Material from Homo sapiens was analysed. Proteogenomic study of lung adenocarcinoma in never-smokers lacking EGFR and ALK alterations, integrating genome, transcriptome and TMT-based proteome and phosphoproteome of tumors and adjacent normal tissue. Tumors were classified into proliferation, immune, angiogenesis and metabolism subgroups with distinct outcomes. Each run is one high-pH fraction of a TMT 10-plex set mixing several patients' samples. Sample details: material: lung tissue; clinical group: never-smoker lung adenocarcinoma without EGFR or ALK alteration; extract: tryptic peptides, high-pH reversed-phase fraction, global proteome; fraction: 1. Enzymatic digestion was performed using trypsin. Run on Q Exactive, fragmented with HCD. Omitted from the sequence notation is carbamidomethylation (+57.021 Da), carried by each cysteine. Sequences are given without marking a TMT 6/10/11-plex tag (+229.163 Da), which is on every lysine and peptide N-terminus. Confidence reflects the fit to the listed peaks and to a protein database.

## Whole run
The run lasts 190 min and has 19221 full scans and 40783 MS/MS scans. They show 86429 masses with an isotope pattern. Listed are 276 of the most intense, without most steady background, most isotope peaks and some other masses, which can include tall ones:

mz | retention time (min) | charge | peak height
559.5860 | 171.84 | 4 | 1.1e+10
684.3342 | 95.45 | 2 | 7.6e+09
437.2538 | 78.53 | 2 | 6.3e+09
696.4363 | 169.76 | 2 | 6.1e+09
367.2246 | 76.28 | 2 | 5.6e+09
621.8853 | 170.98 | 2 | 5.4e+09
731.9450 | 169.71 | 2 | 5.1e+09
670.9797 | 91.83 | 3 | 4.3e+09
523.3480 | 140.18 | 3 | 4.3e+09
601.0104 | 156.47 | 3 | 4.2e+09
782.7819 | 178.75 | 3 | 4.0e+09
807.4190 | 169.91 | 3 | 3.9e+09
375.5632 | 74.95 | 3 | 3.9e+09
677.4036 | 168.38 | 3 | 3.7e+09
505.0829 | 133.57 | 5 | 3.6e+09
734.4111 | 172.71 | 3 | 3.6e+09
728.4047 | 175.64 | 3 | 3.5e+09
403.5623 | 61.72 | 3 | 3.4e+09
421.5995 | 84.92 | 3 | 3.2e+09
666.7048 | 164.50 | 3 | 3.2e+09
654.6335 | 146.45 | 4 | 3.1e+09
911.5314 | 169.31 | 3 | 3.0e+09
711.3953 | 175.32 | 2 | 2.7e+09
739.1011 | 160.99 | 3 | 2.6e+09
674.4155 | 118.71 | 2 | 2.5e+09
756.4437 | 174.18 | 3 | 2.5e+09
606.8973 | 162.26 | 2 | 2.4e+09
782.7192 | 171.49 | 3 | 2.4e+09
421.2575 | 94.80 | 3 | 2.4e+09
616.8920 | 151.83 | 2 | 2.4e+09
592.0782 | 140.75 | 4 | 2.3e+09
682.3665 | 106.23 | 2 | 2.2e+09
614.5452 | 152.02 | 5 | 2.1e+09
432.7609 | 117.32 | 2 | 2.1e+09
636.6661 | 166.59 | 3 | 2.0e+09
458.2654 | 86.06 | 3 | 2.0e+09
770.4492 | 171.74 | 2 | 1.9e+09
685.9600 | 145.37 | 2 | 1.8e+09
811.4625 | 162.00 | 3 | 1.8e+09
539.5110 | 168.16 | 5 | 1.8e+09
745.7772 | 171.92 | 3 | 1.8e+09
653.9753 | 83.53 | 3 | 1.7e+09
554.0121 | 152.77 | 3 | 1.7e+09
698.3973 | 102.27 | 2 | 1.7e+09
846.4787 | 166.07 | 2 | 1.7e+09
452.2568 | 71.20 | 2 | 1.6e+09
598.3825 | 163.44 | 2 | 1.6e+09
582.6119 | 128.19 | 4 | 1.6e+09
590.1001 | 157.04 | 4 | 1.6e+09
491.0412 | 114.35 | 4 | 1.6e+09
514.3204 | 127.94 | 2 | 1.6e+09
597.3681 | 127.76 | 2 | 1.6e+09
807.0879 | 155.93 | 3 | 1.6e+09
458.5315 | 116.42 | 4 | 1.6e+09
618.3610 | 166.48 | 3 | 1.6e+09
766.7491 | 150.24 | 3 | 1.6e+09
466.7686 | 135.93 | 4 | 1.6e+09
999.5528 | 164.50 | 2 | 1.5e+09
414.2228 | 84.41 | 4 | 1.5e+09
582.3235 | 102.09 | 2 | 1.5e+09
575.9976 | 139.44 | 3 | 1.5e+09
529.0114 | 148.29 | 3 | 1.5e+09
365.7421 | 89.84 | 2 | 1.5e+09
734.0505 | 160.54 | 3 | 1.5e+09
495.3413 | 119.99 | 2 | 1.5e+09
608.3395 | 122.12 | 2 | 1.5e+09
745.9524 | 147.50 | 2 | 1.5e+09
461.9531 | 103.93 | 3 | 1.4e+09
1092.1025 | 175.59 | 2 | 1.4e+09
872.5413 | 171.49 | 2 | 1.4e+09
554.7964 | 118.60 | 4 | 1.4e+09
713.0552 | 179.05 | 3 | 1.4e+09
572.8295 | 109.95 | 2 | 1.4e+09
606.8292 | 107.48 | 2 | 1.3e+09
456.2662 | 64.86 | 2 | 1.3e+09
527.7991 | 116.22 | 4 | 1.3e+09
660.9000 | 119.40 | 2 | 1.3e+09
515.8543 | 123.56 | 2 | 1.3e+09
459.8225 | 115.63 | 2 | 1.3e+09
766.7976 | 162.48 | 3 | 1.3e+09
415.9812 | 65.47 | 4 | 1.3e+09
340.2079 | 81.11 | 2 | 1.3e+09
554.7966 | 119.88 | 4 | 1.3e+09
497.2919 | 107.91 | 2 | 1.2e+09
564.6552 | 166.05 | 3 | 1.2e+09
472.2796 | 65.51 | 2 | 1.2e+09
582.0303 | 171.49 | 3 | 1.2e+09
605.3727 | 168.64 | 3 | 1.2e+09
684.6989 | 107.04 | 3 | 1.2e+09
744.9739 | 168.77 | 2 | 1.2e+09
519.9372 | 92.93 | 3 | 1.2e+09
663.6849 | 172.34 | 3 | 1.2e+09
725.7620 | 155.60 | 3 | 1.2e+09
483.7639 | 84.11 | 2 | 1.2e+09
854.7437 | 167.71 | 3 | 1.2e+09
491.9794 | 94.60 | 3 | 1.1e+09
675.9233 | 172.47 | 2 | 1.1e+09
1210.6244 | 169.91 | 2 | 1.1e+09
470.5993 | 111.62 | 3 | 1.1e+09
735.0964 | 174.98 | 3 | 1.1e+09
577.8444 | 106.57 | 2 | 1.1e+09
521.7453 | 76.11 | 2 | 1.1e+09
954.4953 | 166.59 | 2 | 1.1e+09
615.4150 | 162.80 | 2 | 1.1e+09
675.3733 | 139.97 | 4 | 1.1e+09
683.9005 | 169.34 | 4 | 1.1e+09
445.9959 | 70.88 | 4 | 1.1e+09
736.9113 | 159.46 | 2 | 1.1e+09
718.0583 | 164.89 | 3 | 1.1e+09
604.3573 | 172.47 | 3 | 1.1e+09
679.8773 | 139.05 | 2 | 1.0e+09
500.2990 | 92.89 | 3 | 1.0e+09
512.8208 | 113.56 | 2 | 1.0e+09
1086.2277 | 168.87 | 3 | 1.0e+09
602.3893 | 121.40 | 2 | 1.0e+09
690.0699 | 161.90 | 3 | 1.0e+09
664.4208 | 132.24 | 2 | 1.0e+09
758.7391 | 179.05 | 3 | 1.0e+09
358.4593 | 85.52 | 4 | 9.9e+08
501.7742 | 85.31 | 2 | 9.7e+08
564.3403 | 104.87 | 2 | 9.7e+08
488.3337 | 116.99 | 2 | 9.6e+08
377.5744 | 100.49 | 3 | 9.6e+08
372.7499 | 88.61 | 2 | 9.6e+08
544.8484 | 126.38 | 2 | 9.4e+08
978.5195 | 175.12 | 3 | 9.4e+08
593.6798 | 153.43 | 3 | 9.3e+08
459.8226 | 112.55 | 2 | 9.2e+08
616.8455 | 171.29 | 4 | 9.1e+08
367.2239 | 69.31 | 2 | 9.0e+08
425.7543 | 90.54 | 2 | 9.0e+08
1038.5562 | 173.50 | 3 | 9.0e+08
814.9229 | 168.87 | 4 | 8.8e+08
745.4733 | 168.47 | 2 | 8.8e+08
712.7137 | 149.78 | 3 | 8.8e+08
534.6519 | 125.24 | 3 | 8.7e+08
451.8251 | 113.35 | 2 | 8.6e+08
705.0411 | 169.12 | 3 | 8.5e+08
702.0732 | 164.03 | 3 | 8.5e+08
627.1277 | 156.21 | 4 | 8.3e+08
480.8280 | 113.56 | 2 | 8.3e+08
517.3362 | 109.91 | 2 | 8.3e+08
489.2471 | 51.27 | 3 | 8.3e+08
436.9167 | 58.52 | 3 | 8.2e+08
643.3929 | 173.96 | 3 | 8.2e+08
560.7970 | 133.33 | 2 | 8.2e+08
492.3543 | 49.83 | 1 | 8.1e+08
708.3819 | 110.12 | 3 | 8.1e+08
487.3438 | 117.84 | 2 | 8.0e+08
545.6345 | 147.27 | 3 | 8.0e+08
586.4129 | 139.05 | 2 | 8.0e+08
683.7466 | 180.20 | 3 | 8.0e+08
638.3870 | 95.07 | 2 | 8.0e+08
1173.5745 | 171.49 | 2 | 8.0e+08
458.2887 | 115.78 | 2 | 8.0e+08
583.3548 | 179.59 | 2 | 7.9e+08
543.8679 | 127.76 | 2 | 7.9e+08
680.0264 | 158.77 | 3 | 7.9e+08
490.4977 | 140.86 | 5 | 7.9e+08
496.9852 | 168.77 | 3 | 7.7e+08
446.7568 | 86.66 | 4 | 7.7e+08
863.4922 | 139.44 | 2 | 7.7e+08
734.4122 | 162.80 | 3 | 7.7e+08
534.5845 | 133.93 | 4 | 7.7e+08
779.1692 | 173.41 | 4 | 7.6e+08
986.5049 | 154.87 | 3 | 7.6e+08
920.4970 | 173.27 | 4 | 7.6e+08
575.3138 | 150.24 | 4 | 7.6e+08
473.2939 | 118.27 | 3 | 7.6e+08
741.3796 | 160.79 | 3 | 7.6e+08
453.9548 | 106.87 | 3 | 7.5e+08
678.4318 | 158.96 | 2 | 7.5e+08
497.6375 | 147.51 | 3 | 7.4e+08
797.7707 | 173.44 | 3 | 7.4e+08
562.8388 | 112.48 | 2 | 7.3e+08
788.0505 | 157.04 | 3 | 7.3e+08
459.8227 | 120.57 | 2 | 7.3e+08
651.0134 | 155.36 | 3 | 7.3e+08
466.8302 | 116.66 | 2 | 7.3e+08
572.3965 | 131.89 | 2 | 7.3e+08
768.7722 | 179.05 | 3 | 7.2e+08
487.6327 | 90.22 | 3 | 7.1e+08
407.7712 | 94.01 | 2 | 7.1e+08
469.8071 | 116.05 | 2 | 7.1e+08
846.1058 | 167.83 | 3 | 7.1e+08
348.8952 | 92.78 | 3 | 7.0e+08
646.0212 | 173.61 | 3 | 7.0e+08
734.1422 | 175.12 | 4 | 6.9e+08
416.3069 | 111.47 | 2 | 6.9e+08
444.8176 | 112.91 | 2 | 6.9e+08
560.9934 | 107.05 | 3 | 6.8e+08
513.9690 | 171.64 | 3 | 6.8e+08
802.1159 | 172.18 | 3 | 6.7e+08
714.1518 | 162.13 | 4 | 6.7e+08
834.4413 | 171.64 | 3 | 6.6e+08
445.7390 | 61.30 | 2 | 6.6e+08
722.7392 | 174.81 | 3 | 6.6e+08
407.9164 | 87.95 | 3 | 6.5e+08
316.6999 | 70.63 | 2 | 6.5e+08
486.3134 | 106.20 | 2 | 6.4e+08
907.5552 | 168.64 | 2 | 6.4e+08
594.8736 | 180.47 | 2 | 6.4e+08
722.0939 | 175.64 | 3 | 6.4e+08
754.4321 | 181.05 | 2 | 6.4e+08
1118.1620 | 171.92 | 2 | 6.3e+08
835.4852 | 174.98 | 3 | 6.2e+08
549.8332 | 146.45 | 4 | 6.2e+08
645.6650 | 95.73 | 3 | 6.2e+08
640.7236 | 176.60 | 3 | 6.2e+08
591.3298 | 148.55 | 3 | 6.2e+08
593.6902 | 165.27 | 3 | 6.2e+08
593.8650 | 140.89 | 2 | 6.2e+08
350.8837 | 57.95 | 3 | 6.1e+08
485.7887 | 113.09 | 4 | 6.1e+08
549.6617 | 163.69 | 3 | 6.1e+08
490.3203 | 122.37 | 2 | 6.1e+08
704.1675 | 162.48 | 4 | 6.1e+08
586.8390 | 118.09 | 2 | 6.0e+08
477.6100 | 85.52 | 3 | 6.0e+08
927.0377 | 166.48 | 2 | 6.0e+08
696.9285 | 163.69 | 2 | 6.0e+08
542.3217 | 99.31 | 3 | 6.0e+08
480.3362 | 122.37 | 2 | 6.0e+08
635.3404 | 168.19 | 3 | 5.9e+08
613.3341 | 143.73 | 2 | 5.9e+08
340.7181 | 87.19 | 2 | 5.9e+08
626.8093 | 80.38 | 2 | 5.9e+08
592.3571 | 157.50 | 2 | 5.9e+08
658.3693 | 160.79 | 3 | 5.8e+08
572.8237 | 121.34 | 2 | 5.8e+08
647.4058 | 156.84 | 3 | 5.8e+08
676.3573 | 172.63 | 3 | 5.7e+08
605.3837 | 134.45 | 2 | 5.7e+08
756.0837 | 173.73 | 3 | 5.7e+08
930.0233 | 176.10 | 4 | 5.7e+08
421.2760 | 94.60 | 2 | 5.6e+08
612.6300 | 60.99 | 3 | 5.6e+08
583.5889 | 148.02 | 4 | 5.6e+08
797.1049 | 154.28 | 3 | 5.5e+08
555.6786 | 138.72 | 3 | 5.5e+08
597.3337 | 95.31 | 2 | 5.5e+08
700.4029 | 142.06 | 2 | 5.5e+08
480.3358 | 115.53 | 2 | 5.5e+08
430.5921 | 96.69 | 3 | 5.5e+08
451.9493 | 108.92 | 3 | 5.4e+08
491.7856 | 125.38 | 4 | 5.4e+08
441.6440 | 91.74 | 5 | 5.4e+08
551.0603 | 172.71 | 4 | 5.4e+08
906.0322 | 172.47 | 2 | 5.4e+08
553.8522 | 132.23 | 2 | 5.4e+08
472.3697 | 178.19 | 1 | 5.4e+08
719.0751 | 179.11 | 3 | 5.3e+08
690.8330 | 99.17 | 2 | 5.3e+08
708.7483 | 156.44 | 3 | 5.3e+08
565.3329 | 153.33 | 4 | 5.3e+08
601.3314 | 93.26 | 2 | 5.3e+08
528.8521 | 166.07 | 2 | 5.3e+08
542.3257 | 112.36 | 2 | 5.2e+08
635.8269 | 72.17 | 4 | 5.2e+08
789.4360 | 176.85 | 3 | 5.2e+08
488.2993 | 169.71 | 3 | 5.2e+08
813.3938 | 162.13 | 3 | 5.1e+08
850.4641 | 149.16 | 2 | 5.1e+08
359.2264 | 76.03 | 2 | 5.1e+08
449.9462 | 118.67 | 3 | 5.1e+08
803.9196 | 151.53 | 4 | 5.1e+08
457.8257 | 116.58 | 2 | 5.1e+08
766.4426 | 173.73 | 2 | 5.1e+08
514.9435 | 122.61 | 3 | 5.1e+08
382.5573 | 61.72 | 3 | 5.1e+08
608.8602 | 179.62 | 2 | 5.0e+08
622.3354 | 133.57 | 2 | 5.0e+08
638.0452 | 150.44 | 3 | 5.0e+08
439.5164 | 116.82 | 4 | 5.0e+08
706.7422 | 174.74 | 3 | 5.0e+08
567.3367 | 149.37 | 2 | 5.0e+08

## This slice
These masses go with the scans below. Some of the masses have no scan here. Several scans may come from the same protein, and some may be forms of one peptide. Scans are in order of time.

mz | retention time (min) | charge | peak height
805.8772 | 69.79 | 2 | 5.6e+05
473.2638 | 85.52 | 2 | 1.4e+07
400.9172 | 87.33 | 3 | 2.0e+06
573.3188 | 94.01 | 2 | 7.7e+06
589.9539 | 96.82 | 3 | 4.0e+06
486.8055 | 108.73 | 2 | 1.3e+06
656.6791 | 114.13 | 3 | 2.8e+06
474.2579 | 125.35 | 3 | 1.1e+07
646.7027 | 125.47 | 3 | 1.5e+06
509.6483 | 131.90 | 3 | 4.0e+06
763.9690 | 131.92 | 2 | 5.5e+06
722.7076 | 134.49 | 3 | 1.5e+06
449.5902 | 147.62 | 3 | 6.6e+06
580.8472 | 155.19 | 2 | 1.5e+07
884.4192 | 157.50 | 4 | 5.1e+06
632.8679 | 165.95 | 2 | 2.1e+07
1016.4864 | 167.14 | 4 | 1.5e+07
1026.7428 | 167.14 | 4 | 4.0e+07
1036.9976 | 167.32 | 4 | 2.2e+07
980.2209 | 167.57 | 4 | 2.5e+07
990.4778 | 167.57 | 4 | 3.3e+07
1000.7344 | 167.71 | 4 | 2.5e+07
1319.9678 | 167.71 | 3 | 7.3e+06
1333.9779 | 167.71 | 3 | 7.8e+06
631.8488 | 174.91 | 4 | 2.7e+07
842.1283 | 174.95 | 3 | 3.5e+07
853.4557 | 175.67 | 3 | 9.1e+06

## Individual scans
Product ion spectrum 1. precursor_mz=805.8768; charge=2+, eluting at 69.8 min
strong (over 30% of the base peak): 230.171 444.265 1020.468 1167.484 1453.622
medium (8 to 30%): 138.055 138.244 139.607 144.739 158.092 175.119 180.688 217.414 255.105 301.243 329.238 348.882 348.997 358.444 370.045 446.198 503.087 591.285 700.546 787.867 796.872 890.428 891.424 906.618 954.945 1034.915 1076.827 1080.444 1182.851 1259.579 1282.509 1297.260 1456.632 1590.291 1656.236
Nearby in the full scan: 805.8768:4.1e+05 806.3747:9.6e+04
Call: VDSGSSEEQGGSSR
Conf.: high
Could also be: none in contention
Source protein: Polymeric immunoglobulin receptor (PIGR, P01833)
Ions assigned: 230.171 -> tag ion, 1167.484 -> y12, 444.265 -> b2, 1020.468 -> b8, 301.243 -> a1, 891.424 -> b7, 1282.509 -> y13, 796.872 -> p-H2O++, 591.285 -> y6, 329.238 -> b1, 175.119 -> y1, 158.092 -> y1-NH3, 446.198 -> y5-NH3, 1080.444 -> y11

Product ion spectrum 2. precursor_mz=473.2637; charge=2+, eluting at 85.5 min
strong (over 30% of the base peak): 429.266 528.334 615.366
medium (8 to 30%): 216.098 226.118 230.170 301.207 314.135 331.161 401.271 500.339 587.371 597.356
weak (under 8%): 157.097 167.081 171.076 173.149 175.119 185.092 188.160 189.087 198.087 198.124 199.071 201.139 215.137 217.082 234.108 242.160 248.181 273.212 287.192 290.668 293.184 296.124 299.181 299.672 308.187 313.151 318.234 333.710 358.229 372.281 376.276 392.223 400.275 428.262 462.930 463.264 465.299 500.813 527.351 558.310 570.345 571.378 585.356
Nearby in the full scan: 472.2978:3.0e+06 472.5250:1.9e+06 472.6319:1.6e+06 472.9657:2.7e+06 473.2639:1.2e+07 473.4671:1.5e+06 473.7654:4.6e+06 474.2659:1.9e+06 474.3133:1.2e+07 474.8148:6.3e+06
Call: AQVSPQS
Conf.: high
Could also be: none in contention
Source protein: Serine/arginine repetitive matrix protein 1 (SRRM1, Q8IYB3)
Ions assigned: 429.266 -> b2, 528.334 -> b3, 615.366 -> b4, 226.118 -> int. PQ, 230.170 -> tag ion, 301.207 -> b1, 500.339 -> a3, 597.356 -> b4-H2O, 314.135 -> y3-NH3, 587.371 -> a4, 401.271 -> a2, 331.161 -> y3, 216.098 -> y2-H2O, 217.082 -> y2-NH3, 198.124 -> int. PQ-CO, 273.212 -> a1, 313.151 -> y3-H2O, 234.108 -> y2, 185.092 -> int. SP, 167.081 -> int. SP-H2O, 157.097 -> int. SP-CO

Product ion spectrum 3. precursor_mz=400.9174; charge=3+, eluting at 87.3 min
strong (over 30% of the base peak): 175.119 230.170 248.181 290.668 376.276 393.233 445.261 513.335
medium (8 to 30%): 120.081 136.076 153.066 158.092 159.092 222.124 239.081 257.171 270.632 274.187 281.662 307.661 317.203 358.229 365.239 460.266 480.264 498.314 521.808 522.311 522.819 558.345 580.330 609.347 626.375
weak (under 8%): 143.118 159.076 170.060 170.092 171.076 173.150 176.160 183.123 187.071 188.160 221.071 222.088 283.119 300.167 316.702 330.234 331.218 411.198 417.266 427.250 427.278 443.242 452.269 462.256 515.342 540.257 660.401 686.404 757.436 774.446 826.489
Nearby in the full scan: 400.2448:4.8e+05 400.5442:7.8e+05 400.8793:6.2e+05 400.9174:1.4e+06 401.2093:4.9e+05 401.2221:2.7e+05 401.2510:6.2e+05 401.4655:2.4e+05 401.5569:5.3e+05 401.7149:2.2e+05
Call: QSLQALRR
Conf.: very high
Could also be: none in contention
Source protein: Actin remodeling regulator NHS (NHS, Q6T4R5)
Ions assigned: 230.170 -> tag ion, 175.119 -> y1, 445.261 -> b2, 358.229 -> b1, 498.314 -> y4-NH3, 158.092 -> y1-NH3, 558.345 -> b3, 626.375 -> y5-NH3, 427.250 -> b2-H2O, 826.489 -> y7-NH3, 417.266 -> a2, 686.404 -> b4, 427.278 -> y3-NH3, 757.436 -> b5, 330.234 -> a1, 331.218 -> y2, 515.342 -> y4

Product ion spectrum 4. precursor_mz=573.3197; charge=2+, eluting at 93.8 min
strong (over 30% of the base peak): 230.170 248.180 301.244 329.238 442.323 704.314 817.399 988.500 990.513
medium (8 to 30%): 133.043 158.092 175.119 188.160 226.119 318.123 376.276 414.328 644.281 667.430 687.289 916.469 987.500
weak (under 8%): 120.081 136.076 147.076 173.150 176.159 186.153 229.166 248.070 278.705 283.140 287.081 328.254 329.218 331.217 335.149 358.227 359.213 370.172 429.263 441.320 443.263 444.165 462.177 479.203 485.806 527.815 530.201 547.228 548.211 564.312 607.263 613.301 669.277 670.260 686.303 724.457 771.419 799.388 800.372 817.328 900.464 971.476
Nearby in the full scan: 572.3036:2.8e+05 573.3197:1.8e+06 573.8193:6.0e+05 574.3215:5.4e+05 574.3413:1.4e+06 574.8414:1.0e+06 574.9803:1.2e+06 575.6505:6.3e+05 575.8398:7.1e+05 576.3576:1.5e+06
Call: VIPQGSCR
Conf.: very high
Could also be: none in contention
Source protein: Cartilage intermediate layer protein 1 (CILP, O75339)
Ions assigned: 230.170 -> tag ion, 329.238 -> b1, 442.323 -> b2, 704.314 -> y6, 301.244 -> a1, 817.399 -> y7, 175.119 -> y1, 687.289 -> y6-NH3, 226.119 -> int. PQ, 158.092 -> y1-NH3, 667.430 -> b4, 318.123 -> y2-NH3, 133.043 -> imm(C(cam)), 414.328 -> a2, 462.177 -> y4-NH3, 370.172 -> int. PQGS, 283.140 -> int. PQG, 479.203 -> y4, 335.149 -> y2, 800.372 -> y7-NH3, 248.070 -> int. SC, 724.457 -> b5, 686.303 -> y6-H2O, 564.312 -> p-H2O++, 799.388 -> y7-H2O, 530.201 -> int. PQGSC, 607.263 -> y5

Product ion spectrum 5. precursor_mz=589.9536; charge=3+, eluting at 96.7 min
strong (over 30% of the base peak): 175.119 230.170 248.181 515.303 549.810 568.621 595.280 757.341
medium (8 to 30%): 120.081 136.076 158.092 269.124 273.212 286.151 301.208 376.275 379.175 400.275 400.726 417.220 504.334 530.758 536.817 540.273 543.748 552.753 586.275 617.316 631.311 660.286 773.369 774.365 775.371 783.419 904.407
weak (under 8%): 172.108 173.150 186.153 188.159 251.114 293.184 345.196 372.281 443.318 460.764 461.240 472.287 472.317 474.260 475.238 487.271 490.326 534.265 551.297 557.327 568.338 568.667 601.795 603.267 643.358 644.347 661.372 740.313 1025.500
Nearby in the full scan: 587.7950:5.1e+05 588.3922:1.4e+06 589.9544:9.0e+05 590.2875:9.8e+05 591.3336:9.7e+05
Call: AVDERFPGCM[Oxidation]QGR
Conf.: very high
Could also be: none in contention
Source protein: Phosphoenolpyruvate carboxykinase [GTP], mitochondrial (PCK2, Q16822)
Ions assigned: 515.303 -> b3, 230.170 -> tag ion, 568.621 -> p-CH4SO+++, 757.341 -> y7-CH4SO, 175.119 -> y1, 400.275 -> b2, 783.419 -> b5-NH3, 400.726 -> b5++, 120.081 -> imm(F), 158.092 -> y1-NH3, 301.208 -> b1, 660.286 -> y6-CH4SO, 904.407 -> y8-CH4SO, 631.311 -> b9++, 273.212 -> a1, 551.297 -> b8++, 372.281 -> a2, 474.260 -> b6++, 644.347 -> b4, 603.267 -> y5-CH4SO

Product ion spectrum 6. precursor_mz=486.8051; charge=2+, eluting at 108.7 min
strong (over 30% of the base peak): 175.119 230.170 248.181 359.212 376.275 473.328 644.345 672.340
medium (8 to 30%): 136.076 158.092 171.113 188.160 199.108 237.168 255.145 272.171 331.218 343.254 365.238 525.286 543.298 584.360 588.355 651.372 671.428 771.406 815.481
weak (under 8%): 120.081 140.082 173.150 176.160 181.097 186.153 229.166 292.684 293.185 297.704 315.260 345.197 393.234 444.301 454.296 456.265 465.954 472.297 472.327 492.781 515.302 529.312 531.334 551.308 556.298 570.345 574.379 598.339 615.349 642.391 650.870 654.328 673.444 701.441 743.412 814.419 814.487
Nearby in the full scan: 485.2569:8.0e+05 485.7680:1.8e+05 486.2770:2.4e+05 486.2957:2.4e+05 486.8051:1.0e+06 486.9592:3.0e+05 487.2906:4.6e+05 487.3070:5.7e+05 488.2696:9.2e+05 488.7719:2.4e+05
Call: TISGIPR
Conf.: high
Could also be: none in contention
Source protein: Actin remodeling regulator NHS (NHS, Q6T4R5)
Ions assigned: 230.170 -> tag ion, 175.119 -> y1, 588.355 -> b4, 331.218 -> b1, 255.145 -> y2-NH3, 158.092 -> y1-NH3, 272.171 -> y2, 673.444 -> a5, 701.441 -> b5, 444.301 -> b2, 531.334 -> b3, 529.312 -> y5, 570.345 -> b4-H2O, 642.391 -> y6

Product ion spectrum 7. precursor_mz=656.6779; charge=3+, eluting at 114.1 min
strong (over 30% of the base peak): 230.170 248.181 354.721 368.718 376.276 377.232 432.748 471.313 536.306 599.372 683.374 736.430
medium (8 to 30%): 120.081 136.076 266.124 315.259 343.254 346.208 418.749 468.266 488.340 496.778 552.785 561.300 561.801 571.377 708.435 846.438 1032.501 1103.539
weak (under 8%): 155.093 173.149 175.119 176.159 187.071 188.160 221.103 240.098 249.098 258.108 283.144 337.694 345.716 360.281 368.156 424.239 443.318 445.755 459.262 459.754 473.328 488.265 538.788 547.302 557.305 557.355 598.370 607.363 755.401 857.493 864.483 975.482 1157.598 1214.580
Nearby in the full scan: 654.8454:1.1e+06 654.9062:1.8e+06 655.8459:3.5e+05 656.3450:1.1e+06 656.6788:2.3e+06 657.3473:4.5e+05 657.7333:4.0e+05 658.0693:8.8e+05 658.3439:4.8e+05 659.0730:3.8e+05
Call: LQQHQAGEYFCK with an M+1 precursor
Conf.: very high
Could also be: none in contention
Source protein: Cartilage intermediate layer protein 1 (CILP, O75339)
Ions assigned: 599.372 -> b3, 230.170 -> tag ion, 536.306 -> y2, 471.313 -> b2, 432.748 -> b5++, 376.276 -> y1, 683.374 -> y3, 736.430 -> b4, 368.718 -> b4++, 846.438 -> y4, 343.254 -> b1, 1103.539 -> y7, 571.377 -> a3, 708.435 -> a4, 1032.501 -> y6, 468.266 -> b6++, 136.076 -> imm(Y), 496.778 -> b7++, 552.785 -> b8-NH3++, 561.801 -> b8++ iso1, 561.300 -> b8++, 315.259 -> a1, 120.081 -> imm(F), 266.124 -> int. QH, 975.482 -> y5, 187.071 -> int. GE, 488.265 -> b7-NH3++, 459.754 -> b6-NH3++, 864.483 -> b5, 443.318 -> a2, 424.239 -> b5-NH3++, 459.262 -> b6-H2O++, 1214.580 -> y8-NH3, 258.108 -> int. AGE, 240.098 -> int. AGE-H2O

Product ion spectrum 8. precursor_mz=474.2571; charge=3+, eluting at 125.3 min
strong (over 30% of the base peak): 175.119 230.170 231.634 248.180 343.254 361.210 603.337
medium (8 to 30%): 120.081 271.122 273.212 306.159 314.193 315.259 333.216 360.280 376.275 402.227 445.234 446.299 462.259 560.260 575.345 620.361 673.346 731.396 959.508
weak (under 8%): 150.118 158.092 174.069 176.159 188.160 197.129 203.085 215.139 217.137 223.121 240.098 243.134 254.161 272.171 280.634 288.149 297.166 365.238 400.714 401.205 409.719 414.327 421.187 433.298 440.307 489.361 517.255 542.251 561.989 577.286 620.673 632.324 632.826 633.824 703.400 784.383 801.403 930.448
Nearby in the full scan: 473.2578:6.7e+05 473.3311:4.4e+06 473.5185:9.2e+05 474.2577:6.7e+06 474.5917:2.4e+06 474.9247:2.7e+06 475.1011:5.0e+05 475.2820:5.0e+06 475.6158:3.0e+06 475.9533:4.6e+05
Call: MLEQLDMRR
Conf.: very high
Could also be: none in contention
Source protein: ATP-dependent RNA helicase DDX39A (DDX39A, O00148) (or a close relative)
Ions assigned: 231.634 -> y3++, 230.170 -> tag ion, 175.119 -> y1, 361.210 -> b1, 603.337 -> b3, 445.234 -> y3-NH3, 731.396 -> b4, 333.216 -> a1, 560.260 -> y4-NH3, 959.508 -> b6, 575.345 -> a3, 314.193 -> y2-NH3, 462.259 -> y3, 673.346 -> y5-NH3, 446.299 -> a2, 703.400 -> a4, 223.121 -> y3-NH3++, 801.403 -> y6-NH3, 930.448 -> y7-NH3, 288.149 -> int. MR, 409.719 -> y6++, 158.092 -> y1-NH3, 215.139 -> int. LE-CO, 280.634 -> y4-NH3++, 401.205 -> y6-NH3++, 577.286 -> y4, 400.714 -> y6-H2O++, 243.134 -> int. LE

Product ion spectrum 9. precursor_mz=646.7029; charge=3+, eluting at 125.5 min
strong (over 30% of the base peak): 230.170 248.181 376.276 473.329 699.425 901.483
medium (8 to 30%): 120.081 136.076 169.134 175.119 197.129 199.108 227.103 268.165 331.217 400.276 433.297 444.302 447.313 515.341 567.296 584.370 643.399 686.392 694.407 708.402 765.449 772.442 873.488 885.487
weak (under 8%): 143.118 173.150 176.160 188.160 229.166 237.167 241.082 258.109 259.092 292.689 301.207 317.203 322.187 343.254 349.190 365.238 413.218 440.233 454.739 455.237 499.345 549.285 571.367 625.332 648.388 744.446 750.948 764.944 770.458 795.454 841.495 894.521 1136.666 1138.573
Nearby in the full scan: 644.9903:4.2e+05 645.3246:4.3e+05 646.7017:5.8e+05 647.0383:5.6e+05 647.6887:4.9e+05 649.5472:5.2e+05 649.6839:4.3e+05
Call: TLAQEEPVAAPEPK
Conf.: very high
Could also be: none in contention
Source protein: Serine/arginine repetitive matrix protein 1 (SRRM1, Q8IYB3)
Ions assigned: 473.329 -> y2, 230.170 -> tag ion, 901.483 -> b6, 376.276 -> y1, 699.425 -> y4, 515.341 -> b3, 772.442 -> b5, 643.399 -> b4, 169.134 -> int. PV-CO, 444.302 -> b2, 199.108 -> int. EP-CO, 227.103 -> int. EP, 331.217 -> b1, 268.165 -> int. PVA, 197.129 -> int. PV, 873.488 -> a6, 770.458 -> y5, 241.082 -> int. EE-H2O, 237.167 -> y2++, 841.495 -> y6, 258.109 -> int. QE, 744.446 -> a5, 259.092 -> int. EE

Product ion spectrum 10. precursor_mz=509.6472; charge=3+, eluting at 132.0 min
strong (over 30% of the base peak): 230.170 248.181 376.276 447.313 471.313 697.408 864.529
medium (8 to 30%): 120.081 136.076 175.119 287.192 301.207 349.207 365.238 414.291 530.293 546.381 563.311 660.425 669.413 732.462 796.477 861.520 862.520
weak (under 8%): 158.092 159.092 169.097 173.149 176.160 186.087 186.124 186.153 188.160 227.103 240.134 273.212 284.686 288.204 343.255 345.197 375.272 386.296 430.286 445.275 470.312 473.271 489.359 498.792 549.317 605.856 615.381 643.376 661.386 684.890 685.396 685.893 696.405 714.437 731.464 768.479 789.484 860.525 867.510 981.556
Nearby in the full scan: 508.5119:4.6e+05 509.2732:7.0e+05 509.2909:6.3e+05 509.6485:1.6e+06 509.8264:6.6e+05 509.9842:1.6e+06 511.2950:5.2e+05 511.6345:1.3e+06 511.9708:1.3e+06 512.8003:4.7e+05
Call: ALGPEVANVAK
Conf.: very high
Could also be: none in contention
Source protein: Polymeric immunoglobulin receptor (PIGR, P01833)
Ions assigned: 697.408 -> b5, 447.313 -> y2, 230.170 -> tag ion, 376.276 -> y1, 471.313 -> b3, 546.381 -> y3, 669.413 -> a5, 796.477 -> b6, 301.207 -> b1, 414.291 -> b2, 660.425 -> y4, 714.437 -> y5-NH3, 867.510 -> b7, 273.212 -> a1, 186.087 -> int. AN, 227.103 -> int. PE, 768.479 -> a6, 981.556 -> b8, 731.464 -> y5, 386.296 -> a2, 158.092 -> int. AN-CO, 430.286 -> y2-NH3

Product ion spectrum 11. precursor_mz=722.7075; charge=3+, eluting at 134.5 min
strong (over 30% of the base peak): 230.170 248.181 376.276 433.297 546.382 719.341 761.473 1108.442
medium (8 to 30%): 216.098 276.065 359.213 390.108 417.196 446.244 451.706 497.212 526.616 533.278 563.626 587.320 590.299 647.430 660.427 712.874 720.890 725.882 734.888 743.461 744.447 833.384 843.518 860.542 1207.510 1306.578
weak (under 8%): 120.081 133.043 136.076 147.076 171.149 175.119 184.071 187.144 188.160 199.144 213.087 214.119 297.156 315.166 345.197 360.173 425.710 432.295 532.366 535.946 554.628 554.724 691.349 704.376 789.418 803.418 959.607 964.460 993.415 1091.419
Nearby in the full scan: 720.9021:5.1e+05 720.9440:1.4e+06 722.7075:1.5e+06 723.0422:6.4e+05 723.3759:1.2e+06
Call: Q[Deamidated]SSGENCDVVVNTLGK
Conf.: very high
Could also be: none in contention
Source protein: Polymeric immunoglobulin receptor (PIGR, P01833)
Ions assigned: 433.297 -> y2, 1108.442 -> b8, 230.170 -> tag ion, 719.341 -> b5, 376.276 -> y1, 546.382 -> y3, 761.473 -> y5, 1207.510 -> b9, 833.384 -> b6, 860.542 -> y6, 533.278 -> b3, 647.430 -> y4, 276.065 -> int. CD, 590.299 -> b4, 1306.578 -> b10, 359.213 -> b1, 446.244 -> b2, 843.518 -> y6-NH3, 744.447 -> y5-NH3, 390.108 -> int. NCD, 743.461 -> y5-H2O, 216.098 -> int. NT, 691.349 -> a5, 171.149 -> int. VV-CO, 1091.419 -> b8-NH3, 959.607 -> y7, 133.043 -> imm(C(cam)), 993.415 -> b7, 315.166 -> int. VNT, 199.144 -> int. VV, 297.156 -> int. VNT-H2O, 214.119 -> int. VN

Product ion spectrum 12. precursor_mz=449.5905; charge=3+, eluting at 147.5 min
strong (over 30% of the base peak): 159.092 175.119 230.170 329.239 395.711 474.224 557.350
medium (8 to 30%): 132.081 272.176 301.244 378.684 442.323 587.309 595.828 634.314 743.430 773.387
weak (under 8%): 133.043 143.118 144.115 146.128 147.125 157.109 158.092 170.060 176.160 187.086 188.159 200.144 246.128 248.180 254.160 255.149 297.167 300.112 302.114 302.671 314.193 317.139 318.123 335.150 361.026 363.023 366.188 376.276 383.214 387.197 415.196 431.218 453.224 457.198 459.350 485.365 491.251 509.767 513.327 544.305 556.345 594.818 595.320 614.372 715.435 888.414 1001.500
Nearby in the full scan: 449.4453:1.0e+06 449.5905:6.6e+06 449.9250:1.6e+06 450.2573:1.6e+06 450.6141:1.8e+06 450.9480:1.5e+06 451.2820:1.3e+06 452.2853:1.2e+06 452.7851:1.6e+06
Call: VLDWICRR
Conf.: very high
Could also be: none in contention
Source protein: Phosphoenolpyruvate carboxykinase [GTP], mitochondrial (PCK2, Q16822)
Ions assigned: 557.350 -> b3, 159.092 -> imm(W), 395.711 -> y5++, 175.119 -> y1, 474.224 -> y3-NH3, 329.239 -> b1, 230.170 -> tag ion, 587.309 -> y4-NH3, 442.323 -> b2, 301.244 -> a1, 773.387 -> y5-NH3, 743.430 -> b4, 491.251 -> y3, 1001.500 -> y7-NH3, 387.197 -> y5-NH3++, 314.193 -> y2-NH3, 888.414 -> y6-NH3, 317.139 -> int. CR, 715.435 -> a4, 509.767 -> y7++, 302.671 -> y4++, 246.128 -> y3++, 158.092 -> y1-NH3, 415.196 -> int. LDW, 453.224 -> y6++, 302.114 -> int. DW, 157.109 -> y1-H2O, 133.043 -> imm(C(cam))

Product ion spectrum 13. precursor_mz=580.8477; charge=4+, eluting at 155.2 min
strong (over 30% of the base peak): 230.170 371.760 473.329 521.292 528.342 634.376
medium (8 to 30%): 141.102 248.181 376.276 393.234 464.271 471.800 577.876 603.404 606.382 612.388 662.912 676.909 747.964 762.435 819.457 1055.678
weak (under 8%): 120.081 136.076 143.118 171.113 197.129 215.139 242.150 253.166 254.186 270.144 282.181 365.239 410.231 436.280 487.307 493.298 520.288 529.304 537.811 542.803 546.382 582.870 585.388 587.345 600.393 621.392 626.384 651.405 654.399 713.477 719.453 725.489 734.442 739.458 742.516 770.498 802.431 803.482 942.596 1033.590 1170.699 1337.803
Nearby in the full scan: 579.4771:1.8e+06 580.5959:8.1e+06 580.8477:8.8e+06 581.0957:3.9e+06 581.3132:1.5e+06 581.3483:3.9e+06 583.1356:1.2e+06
Call: not identified

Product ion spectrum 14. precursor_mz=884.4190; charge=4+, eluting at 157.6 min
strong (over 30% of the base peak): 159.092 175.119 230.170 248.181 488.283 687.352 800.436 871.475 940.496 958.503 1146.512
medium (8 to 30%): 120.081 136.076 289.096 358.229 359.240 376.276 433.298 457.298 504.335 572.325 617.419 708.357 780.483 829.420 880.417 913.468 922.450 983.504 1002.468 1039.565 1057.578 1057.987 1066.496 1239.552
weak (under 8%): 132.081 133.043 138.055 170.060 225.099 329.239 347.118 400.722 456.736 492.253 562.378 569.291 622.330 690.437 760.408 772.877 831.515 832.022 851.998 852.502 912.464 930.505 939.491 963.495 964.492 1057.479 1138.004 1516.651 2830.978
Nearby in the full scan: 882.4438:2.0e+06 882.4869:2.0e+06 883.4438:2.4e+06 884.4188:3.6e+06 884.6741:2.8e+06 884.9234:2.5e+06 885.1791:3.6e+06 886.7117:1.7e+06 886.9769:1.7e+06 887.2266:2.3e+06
Call: QVDDLASVWCQCGELELRHENYDEALR
Conf.: very high
Could also be: none in contention
Source protein: Pre-mRNA-splicing factor SYF1 (XAB2, Q9HCS7)
Ions assigned: 687.352 -> b4, 159.092 -> imm(W), 940.496 -> b7-H2O, 1146.512 -> y9, 230.170 -> tag ion, 800.436 -> b5, 958.503 -> b7, 488.283 -> y4, 175.119 -> y1, 871.475 -> b6, 1239.552 -> y19++, 1039.565 -> b8-H2O, 922.450 -> y15++, 1002.468 -> y16++, 708.357 -> y11++, 358.229 -> b1, 572.325 -> b3, 1066.496 -> y17++, 359.240 -> y3, 1057.987 -> y17-NH3++, 1057.578 -> b8, 880.417 -> y7, 457.298 -> b2, 829.420 -> y13++, 289.096 -> int. CQ, 136.076 -> imm(Y), 133.043 -> imm(C(cam)), 1138.004 -> y18-NH3++, 772.877 -> y12++, 347.118 -> int. WC, 930.505 -> a7

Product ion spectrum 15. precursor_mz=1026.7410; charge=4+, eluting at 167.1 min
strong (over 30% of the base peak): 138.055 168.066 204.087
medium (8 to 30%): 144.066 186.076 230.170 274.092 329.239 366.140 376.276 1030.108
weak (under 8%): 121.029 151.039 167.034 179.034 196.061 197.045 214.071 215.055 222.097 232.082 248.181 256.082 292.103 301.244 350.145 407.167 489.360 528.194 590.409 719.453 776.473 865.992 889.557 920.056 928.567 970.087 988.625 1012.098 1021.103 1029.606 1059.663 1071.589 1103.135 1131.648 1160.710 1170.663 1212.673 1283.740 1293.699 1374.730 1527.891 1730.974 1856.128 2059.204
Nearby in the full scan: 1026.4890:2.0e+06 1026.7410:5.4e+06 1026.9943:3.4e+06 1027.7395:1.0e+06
Call: VPGNVTAVLGETLK with an N-glycan of about 2247 Da, composition not settled, taking the precursor as the M+1 isotope peak
Conf.: high
Could also be: none in contention
Source protein: Polymeric immunoglobulin receptor (PIGR, P01833)
Ions assigned: 204.087 -> ox HexNAc, 138.055 -> ox HexNAc fragment, 168.066 -> ox HexNAc-2H2O, 186.076 -> ox HexNAc-H2O, 274.092 -> ox NeuAc-H2O, 1030.108 -> Y1++, 366.140 -> ox HexHexNAc, 144.066 -> ox HexNAc fragment, 329.239 -> b1, 230.170 -> tag ion, 376.276 -> y1, 776.473 -> y5, 2059.204 -> Y1, 301.244 -> a1, 292.103 -> ox NeuAc, 1131.648 -> Y2++, 590.409 -> y3, 889.557 -> y6, 1293.699 -> Y4++, 1212.673 -> Y3++, 489.360 -> y2, 928.567 -> Y0++, 1160.710 -> y9, 1059.663 -> y8, 988.625 -> y7, 1856.128 -> Y0, 719.453 -> y4, 1374.730 -> Y5++, 1527.891 -> y13, 528.194 -> ox Hex2HexNAc, 1103.135 -> Y1+Fuc++

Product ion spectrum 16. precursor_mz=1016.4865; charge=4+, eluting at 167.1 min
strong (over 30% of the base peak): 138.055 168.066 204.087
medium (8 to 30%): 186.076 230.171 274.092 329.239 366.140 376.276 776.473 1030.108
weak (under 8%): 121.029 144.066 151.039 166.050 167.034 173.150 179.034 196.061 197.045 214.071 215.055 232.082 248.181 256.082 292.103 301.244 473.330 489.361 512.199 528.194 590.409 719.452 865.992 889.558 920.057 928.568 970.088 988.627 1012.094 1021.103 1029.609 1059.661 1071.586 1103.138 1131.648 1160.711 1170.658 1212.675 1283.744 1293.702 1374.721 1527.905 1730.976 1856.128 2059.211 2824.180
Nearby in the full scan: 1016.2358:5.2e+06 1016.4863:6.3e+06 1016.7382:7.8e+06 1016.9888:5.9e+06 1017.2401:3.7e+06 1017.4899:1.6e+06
Call: VPGNVTAVLGETLK with an N-glycan of about 2206 Da, composition not settled, taking the precursor as the M+1 isotope peak
Conf.: high
Could also be: none in contention
Source protein: Polymeric immunoglobulin receptor (PIGR, P01833)
Ions assigned: 138.055 -> ox HexNAc fragment, 204.087 -> ox HexNAc, 168.066 -> ox HexNAc-2H2O, 366.140 -> ox HexHexNAc, 186.076 -> ox HexNAc-H2O, 1030.108 -> Y1++, 274.092 -> ox NeuAc-H2O, 329.239 -> b1, 230.171 -> tag ion, 376.276 -> y1, 776.473 -> y5, 301.244 -> a1, 144.066 -> ox HexNAc fragment, 889.558 -> y6, 1131.648 -> Y2++, 2059.211 -> Y1, 292.103 -> ox NeuAc, 489.361 -> y2, 1212.675 -> Y3++, 590.409 -> y3, 1293.702 -> Y4++, 928.568 -> Y0++, 1160.711 -> y9, 988.627 -> y7, 719.452 -> y4, 1527.905 -> y13, 1856.128 -> Y0, 1059.661 -> y8, 528.194 -> ox Hex2HexNAc, 1374.721 -> Y5++, 512.199 -> ox HexHexNAcFuc, 1103.138 -> Y1+Fuc++

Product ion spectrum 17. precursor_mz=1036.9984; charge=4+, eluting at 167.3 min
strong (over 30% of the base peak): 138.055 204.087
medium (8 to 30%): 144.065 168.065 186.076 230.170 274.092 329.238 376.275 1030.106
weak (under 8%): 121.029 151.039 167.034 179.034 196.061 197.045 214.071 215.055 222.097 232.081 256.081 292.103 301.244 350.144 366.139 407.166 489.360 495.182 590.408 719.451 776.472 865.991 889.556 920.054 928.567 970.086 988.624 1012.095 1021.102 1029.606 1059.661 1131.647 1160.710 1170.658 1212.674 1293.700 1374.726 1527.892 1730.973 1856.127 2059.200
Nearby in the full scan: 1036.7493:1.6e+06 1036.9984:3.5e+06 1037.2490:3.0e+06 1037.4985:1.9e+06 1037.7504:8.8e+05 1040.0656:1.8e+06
Call: VPGNVTAVLGETLK plus an N-glycan near 2288 Da; its composition is open, taking the precursor as the M+1 isotope peak
Conf.: high
Could also be: none in contention
Source protein: Polymeric immunoglobulin receptor (PIGR, P01833)
Ions assigned: 204.087 -> ox HexNAc, 138.055 -> ox HexNAc fragment, 186.076 -> ox HexNAc-H2O, 274.092 -> ox NeuAc-H2O, 168.065 -> ox HexNAc-2H2O, 1030.106 -> Y1++, 144.065 -> ox HexNAc fragment, 329.238 -> b1, 230.170 -> tag ion, 376.275 -> y1, 292.103 -> ox NeuAc, 776.472 -> y5, 301.244 -> a1, 2059.200 -> Y1, 1131.647 -> Y2++, 889.556 -> y6, 366.139 -> ox HexHexNAc, 590.408 -> y3, 1212.674 -> Y3++, 489.360 -> y2, 1160.710 -> y9, 1293.700 -> Y4++, 928.567 -> Y0++, 988.624 -> y7, 1856.127 -> Y0, 1059.661 -> y8, 1527.892 -> y13, 719.451 -> y4, 1374.726 -> Y5++

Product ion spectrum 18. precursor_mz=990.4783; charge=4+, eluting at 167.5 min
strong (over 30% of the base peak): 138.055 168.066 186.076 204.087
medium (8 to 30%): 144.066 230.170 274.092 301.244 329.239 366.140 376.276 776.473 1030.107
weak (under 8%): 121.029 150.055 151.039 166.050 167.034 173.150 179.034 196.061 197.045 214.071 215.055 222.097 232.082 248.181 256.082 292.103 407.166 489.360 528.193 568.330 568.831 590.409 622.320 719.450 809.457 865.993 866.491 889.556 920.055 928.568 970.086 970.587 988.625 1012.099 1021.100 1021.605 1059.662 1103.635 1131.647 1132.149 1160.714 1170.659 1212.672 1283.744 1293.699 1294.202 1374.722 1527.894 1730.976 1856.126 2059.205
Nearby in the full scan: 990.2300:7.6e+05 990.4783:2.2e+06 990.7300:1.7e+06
Call: VPGNVTAVLGETLK carrying about 2102 Da of N-glycan of unsettled composition, taking the precursor as the M+1 isotope peak
Conf.: high
Could also be: none in contention
Source protein: Polymeric immunoglobulin receptor (PIGR, P01833)
Ions assigned: 204.087 -> ox HexNAc, 138.055 -> ox HexNAc fragment, 168.066 -> ox HexNAc-2H2O, 186.076 -> ox HexNAc-H2O, 366.140 -> ox HexHexNAc, 1030.107 -> Y1++, 329.239 -> b1, 144.066 -> ox HexNAc fragment, 230.170 -> tag ion, 376.276 -> y1, 776.473 -> y5, 301.244 -> a1, 889.556 -> y6, 2059.205 -> Y1, 590.409 -> y3, 1132.149 -> Y2++ iso1, 489.360 -> y2, 1294.202 -> Y4++ iso1, 928.568 -> Y0++, 1212.672 -> Y3++, 1131.647 -> Y2++, 1160.714 -> y9, 988.625 -> y7, 1293.699 -> Y4++, 1527.894 -> y13, 1059.662 -> y8, 1856.126 -> Y0, 719.450 -> y4, 1374.722 -> Y5++, 528.193 -> ox Hex2HexNAc

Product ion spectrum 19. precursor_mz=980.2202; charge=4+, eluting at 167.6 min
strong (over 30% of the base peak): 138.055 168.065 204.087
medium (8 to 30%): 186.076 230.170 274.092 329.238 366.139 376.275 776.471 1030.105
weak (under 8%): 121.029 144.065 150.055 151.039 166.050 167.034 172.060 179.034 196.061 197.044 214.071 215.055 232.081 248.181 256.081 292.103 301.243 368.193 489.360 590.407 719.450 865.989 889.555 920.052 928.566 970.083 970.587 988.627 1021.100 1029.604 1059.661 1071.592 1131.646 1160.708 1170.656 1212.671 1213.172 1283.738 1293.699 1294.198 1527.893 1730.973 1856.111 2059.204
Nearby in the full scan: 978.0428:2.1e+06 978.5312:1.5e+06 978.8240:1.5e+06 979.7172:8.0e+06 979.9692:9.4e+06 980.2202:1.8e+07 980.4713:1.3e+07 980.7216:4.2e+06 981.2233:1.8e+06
Call: VPGNVTAVLGETLK with an N-glycan of about 2061 Da, composition not settled, taking the precursor as the M+1 isotope peak
Conf.: high
Could also be: none in contention
Source protein: Polymeric immunoglobulin receptor (PIGR, P01833)
Ions assigned: 138.055 -> ox HexNAc fragment, 204.087 -> ox HexNAc, 168.065 -> ox HexNAc-2H2O, 366.139 -> ox HexHexNAc, 186.076 -> ox HexNAc-H2O, 1030.105 -> Y1++, 329.238 -> b1, 230.170 -> tag ion, 376.275 -> y1, 776.471 -> y5, 301.243 -> a1, 144.065 -> ox HexNAc fragment, 889.555 -> y6, 1213.172 -> Y3++ iso1, 590.407 -> y3, 2059.204 -> Y1, 489.360 -> y2, 1131.646 -> Y2++, 1294.198 -> Y4++ iso1, 1160.708 -> y9, 928.566 -> Y0++, 1212.671 -> Y3++, 988.627 -> y7, 1293.699 -> Y4++, 1527.893 -> y13, 1059.661 -> y8, 719.450 -> y4, 1856.111 -> Y0, 368.193 -> int. PGNV

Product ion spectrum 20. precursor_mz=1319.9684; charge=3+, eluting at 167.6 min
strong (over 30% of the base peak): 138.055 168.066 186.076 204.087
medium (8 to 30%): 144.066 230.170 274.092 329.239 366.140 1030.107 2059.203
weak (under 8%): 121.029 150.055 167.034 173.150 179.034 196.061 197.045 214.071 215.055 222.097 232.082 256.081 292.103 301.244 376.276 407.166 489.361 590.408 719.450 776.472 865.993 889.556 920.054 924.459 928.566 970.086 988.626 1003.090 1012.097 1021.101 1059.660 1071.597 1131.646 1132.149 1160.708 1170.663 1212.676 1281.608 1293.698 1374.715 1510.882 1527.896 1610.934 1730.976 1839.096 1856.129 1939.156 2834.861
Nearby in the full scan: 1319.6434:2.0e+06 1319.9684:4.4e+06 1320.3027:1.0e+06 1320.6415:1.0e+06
Call: VPGNVTAVLGETLK, glycosylated (about 2102 Da of glycan, composition uncertain)
Conf.: high
Could also be: none in contention
Source protein: Polymeric immunoglobulin receptor (PIGR, P01833)
Ions assigned: 204.087 -> ox HexNAc, 138.055 -> ox HexNAc fragment, 168.066 -> ox HexNAc-2H2O, 186.076 -> ox HexNAc-H2O, 366.140 -> ox HexHexNAc, 1030.107 -> Y1++, 329.239 -> b1, 144.066 -> ox HexNAc fragment, 230.170 -> tag ion, 2059.203 -> Y1, 301.244 -> a1, 1132.149 -> Y2++ iso1, 776.472 -> y5, 889.556 -> y6, 376.276 -> y1, 1131.646 -> Y2++, 590.408 -> y3, 1160.708 -> y9, 928.566 -> Y0++, 988.626 -> y7, 1212.676 -> Y3++, 1856.129 -> Y0, 1527.896 -> y13, 489.361 -> y2, 1059.660 -> y8, 1293.698 -> Y4++, 1510.882 -> y13-NH3, 719.450 -> y4, 1374.715 -> Y5++

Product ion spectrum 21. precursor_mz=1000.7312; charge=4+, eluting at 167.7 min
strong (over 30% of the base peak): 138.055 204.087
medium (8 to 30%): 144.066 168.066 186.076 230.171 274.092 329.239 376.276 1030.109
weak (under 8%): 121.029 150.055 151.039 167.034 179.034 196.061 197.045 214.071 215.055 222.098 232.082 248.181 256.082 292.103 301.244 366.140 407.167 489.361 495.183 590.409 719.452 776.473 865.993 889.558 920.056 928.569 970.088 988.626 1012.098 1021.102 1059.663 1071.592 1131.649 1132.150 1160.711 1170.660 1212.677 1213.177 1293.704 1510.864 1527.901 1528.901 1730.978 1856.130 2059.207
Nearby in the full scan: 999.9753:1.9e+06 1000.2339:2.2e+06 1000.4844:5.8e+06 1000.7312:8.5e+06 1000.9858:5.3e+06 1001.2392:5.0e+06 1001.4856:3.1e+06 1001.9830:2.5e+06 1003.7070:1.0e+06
Call: VPGNVTAVLGETLK plus an N-glycan near 2143 Da; its composition is open, taking the precursor as the M+1 isotope peak
Conf.: high
Could also be: none in contention
Source protein: Polymeric immunoglobulin receptor (PIGR, P01833)
Ions assigned: 204.087 -> ox HexNAc, 138.055 -> ox HexNAc fragment, 186.076 -> ox HexNAc-H2O, 168.066 -> ox HexNAc-2H2O, 144.066 -> ox HexNAc fragment, 329.239 -> b1, 1030.109 -> Y1++, 230.171 -> tag ion, 376.276 -> y1, 776.473 -> y5, 301.244 -> a1, 1132.150 -> Y2++ iso1, 889.558 -> y6, 2059.207 -> Y1, 1213.177 -> Y3++ iso1, 366.140 -> ox HexHexNAc, 590.409 -> y3, 1131.649 -> Y2++, 489.361 -> y2, 1212.677 -> Y3++, 1160.711 -> y9, 1059.663 -> y8, 928.569 -> Y0++, 1293.704 -> Y4++, 988.626 -> y7, 1528.901 -> y13 iso1, 1856.130 -> Y0, 1527.901 -> y13, 719.452 -> y4, 1510.864 -> y13-NH3

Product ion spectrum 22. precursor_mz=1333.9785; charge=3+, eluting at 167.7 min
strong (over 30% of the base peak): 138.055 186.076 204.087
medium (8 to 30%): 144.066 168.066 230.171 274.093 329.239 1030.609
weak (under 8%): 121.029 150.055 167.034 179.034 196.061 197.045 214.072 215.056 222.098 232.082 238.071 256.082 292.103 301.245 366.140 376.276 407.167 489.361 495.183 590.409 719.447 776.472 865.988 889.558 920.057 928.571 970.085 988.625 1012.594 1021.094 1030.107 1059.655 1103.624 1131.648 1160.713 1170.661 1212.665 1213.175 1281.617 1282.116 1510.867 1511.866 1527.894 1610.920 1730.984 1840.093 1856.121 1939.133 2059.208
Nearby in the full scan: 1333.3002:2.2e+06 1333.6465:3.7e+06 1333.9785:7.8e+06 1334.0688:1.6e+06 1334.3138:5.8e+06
Call: VPGNVTAVLGETLK plus an N-glycan near 2143 Da; its composition is open, taking the precursor as the M+1 isotope peak
Conf.: high
Could also be: none in contention
Source protein: Polymeric immunoglobulin receptor (PIGR, P01833)
Ions assigned: 204.087 -> ox HexNAc, 138.055 -> ox HexNAc fragment, 186.076 -> ox HexNAc-H2O, 168.066 -> ox HexNAc-2H2O, 144.066 -> ox HexNAc fragment, 329.239 -> b1, 230.171 -> tag ion, 1030.609 -> Y1++ iso1, 1030.107 -> Y1++, 2059.208 -> Y1, 301.245 -> a1, 889.558 -> y6, 376.276 -> y1, 776.472 -> y5, 366.140 -> ox HexHexNAc, 1131.648 -> Y2++, 590.409 -> y3, 1213.175 -> Y3++ iso1, 1160.713 -> y9, 1856.121 -> Y0, 988.625 -> y7, 489.361 -> y2, 928.571 -> Y0++, 1527.894 -> y13, 1059.655 -> y8, 1212.665 -> Y3++, 1511.866 -> y13-NH3 iso1, 1510.867 -> y13-NH3, 719.447 -> y4

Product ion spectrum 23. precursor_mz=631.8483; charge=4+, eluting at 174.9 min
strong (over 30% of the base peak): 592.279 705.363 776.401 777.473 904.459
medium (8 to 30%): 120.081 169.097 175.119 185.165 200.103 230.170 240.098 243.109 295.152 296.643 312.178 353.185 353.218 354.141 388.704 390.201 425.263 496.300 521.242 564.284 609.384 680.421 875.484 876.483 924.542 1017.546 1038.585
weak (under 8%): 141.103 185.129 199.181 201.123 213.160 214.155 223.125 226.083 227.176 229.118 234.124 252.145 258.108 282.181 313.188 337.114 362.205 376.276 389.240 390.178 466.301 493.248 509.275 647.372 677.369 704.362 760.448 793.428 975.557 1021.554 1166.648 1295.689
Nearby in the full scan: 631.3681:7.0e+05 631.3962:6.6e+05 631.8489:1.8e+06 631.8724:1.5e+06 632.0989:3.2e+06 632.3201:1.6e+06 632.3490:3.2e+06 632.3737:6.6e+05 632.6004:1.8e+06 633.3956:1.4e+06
Call: CMALAQLLVEQNFPAIAIHR
Conf.: very high
Could also be: none in contention
Source protein: ATP-dependent RNA helicase DDX39A (DDX39A, O00148)
Ions assigned: 777.473 -> y7, 592.279 -> b3, 705.363 -> b4, 904.459 -> b6, 776.401 -> b5, 521.242 -> b2, 390.201 -> b1, 496.300 -> y4, 120.081 -> imm(F), 175.119 -> y1, 1038.585 -> y9, 924.542 -> y8, 609.384 -> y5, 200.103 -> int. AQ, 680.421 -> y6, 240.098 -> int. EQ-H2O, 312.178 -> y2, 185.165 -> int. LV-CO, 230.170 -> tag ion, 564.284 -> a3, 425.263 -> y3, 243.109 -> int. QN, 353.218 -> int. PAIA, 169.097 -> int. PA, 1017.546 -> b7, 295.152 -> y2-NH3, 258.108 -> int. EQ, 227.176 -> int. LL, 493.248 -> a2, 677.369 -> a4, 1166.648 -> y10, 199.181 -> int. LL-CO, 229.118 -> int. VE, 389.240 -> y7++, 213.160 -> int. LV, 1295.689 -> y11, 201.123 -> int. VE-CO, 760.448 -> y7-NH3, 282.181 -> int. PAI, 313.188 -> int. LAQ, 185.129 -> int. AL, 1021.554 -> y9-NH3, 362.205 -> a1, 466.301 -> int. PAIAI, 141.103 -> int. PA-CO, 390.178 -> int. QNF

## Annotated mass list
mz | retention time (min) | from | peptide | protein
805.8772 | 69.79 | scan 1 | VDSGSSEEQGGSSR | PIGR
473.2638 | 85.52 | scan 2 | AQVSPQS | SRRM1
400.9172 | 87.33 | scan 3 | QSLQALRR | NHS
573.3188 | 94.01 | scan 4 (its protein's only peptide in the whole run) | VIPQGSCR | CILP (rests on one peptide)
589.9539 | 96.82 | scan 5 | AVDERFPGCM[Oxidation]QGR | PCK2
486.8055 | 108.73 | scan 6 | TISGIPR | NHS
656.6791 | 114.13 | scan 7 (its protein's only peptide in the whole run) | LQQHQAGEYFCK with an M+1 precursor | CILP (rests on one peptide)
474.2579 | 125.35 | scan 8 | MLEQLDMRR | DDX39A (or a close relative)
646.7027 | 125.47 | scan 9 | TLAQEEPVAAPEPK | SRRM1
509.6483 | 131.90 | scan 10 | ALGPEVANVAK | PIGR
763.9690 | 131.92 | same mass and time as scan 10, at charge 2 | ALGPEVANVAK | PIGR
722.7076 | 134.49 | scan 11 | Q[Deamidated]SSGENCDVVVNTLGK | PIGR
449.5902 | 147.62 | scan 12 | VLDWICRR | PCK2
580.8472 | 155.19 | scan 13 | not assigned | -
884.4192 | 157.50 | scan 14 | QVDDLASVWCQCGELELRHENYDEALR | XAB2
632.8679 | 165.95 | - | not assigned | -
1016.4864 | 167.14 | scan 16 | VPGNVTAVLGETLK, glycosylated (about 2206 Da of glycan, composition uncertain), taking the precursor as the M+1 isotope peak | PIGR
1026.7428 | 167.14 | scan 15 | VPGNVTAVLGETLK with an N-glycan of about 2247 Da, composition not settled, taking the precursor as the M+1 isotope peak | PIGR
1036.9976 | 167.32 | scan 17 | VPGNVTAVLGETLK, glycosylated (about 2288 Da of glycan, composition uncertain), taking the precursor as the M+1 isotope peak | PIGR
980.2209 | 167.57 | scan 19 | VPGNVTAVLGETLK with an N-glycan of about 2061 Da, composition not settled, taking the precursor as the M+1 isotope peak | PIGR
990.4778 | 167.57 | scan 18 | VPGNVTAVLGETLK carrying about 2102 Da of N-glycan of unsettled composition, taking the precursor as the M+1 isotope peak | PIGR
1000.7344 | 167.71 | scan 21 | VPGNVTAVLGETLK plus an N-glycan near 2143 Da; its composition is open, taking the precursor as the M+1 isotope peak | PIGR
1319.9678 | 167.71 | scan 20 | VPGNVTAVLGETLK plus an N-glycan near 2102 Da; its composition is open | PIGR
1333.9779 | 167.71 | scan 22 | VPGNVTAVLGETLK with an N-glycan of about 2143 Da, composition not settled, taking the precursor as the M+1 isotope peak | PIGR
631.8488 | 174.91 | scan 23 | CMALAQLLVEQNFPAIAIHR | DDX39A
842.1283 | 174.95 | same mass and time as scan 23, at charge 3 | CMALAQLLVEQNFPAIAIHR | DDX39A
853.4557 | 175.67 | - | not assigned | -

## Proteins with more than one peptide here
- Scans 1, 10, 11, 15, 16, 17, 18, 19, 20, 21 and 22: 4 peptides of Polymeric immunoglobulin receptor (PIGR, P01833). These scans cover residues 258-268, 273-288, 466-479 and 625-638 of its 764 residues.
- Scans 2 and 9: 2 peptides of Serine/arginine repetitive matrix protein 1 (SRRM1, Q8IYB3). These scans cover residues 856-869 and 898-904 of its 904 residues.
- Scans 3 and 6: 2 peptides of Actin remodeling regulator NHS (NHS, Q6T4R5). These scans cover residues 232-239 and 401-407 of its 1651 residues.
- Scans 4 and 7: 2 peptides of Cartilage intermediate layer protein 1 (CILP, O75339). These scans cover residues 366-377 and 1027-1034 of its 1184 residues.
- Scans 5 and 12: 2 peptides of Phosphoenolpyruvate carboxykinase [GTP], mitochondrial (PCK2, Q16822). These scans cover residues 143-155 and 554-561 of its 640 residues.
- Scans 8 and 23: 2 peptides of ATP-dependent RNA helicase DDX39A (DDX39A, O00148). These scans cover residues 200-208 and 299-318 of its 427 residues. 1 of the peptides could also come from a close relative.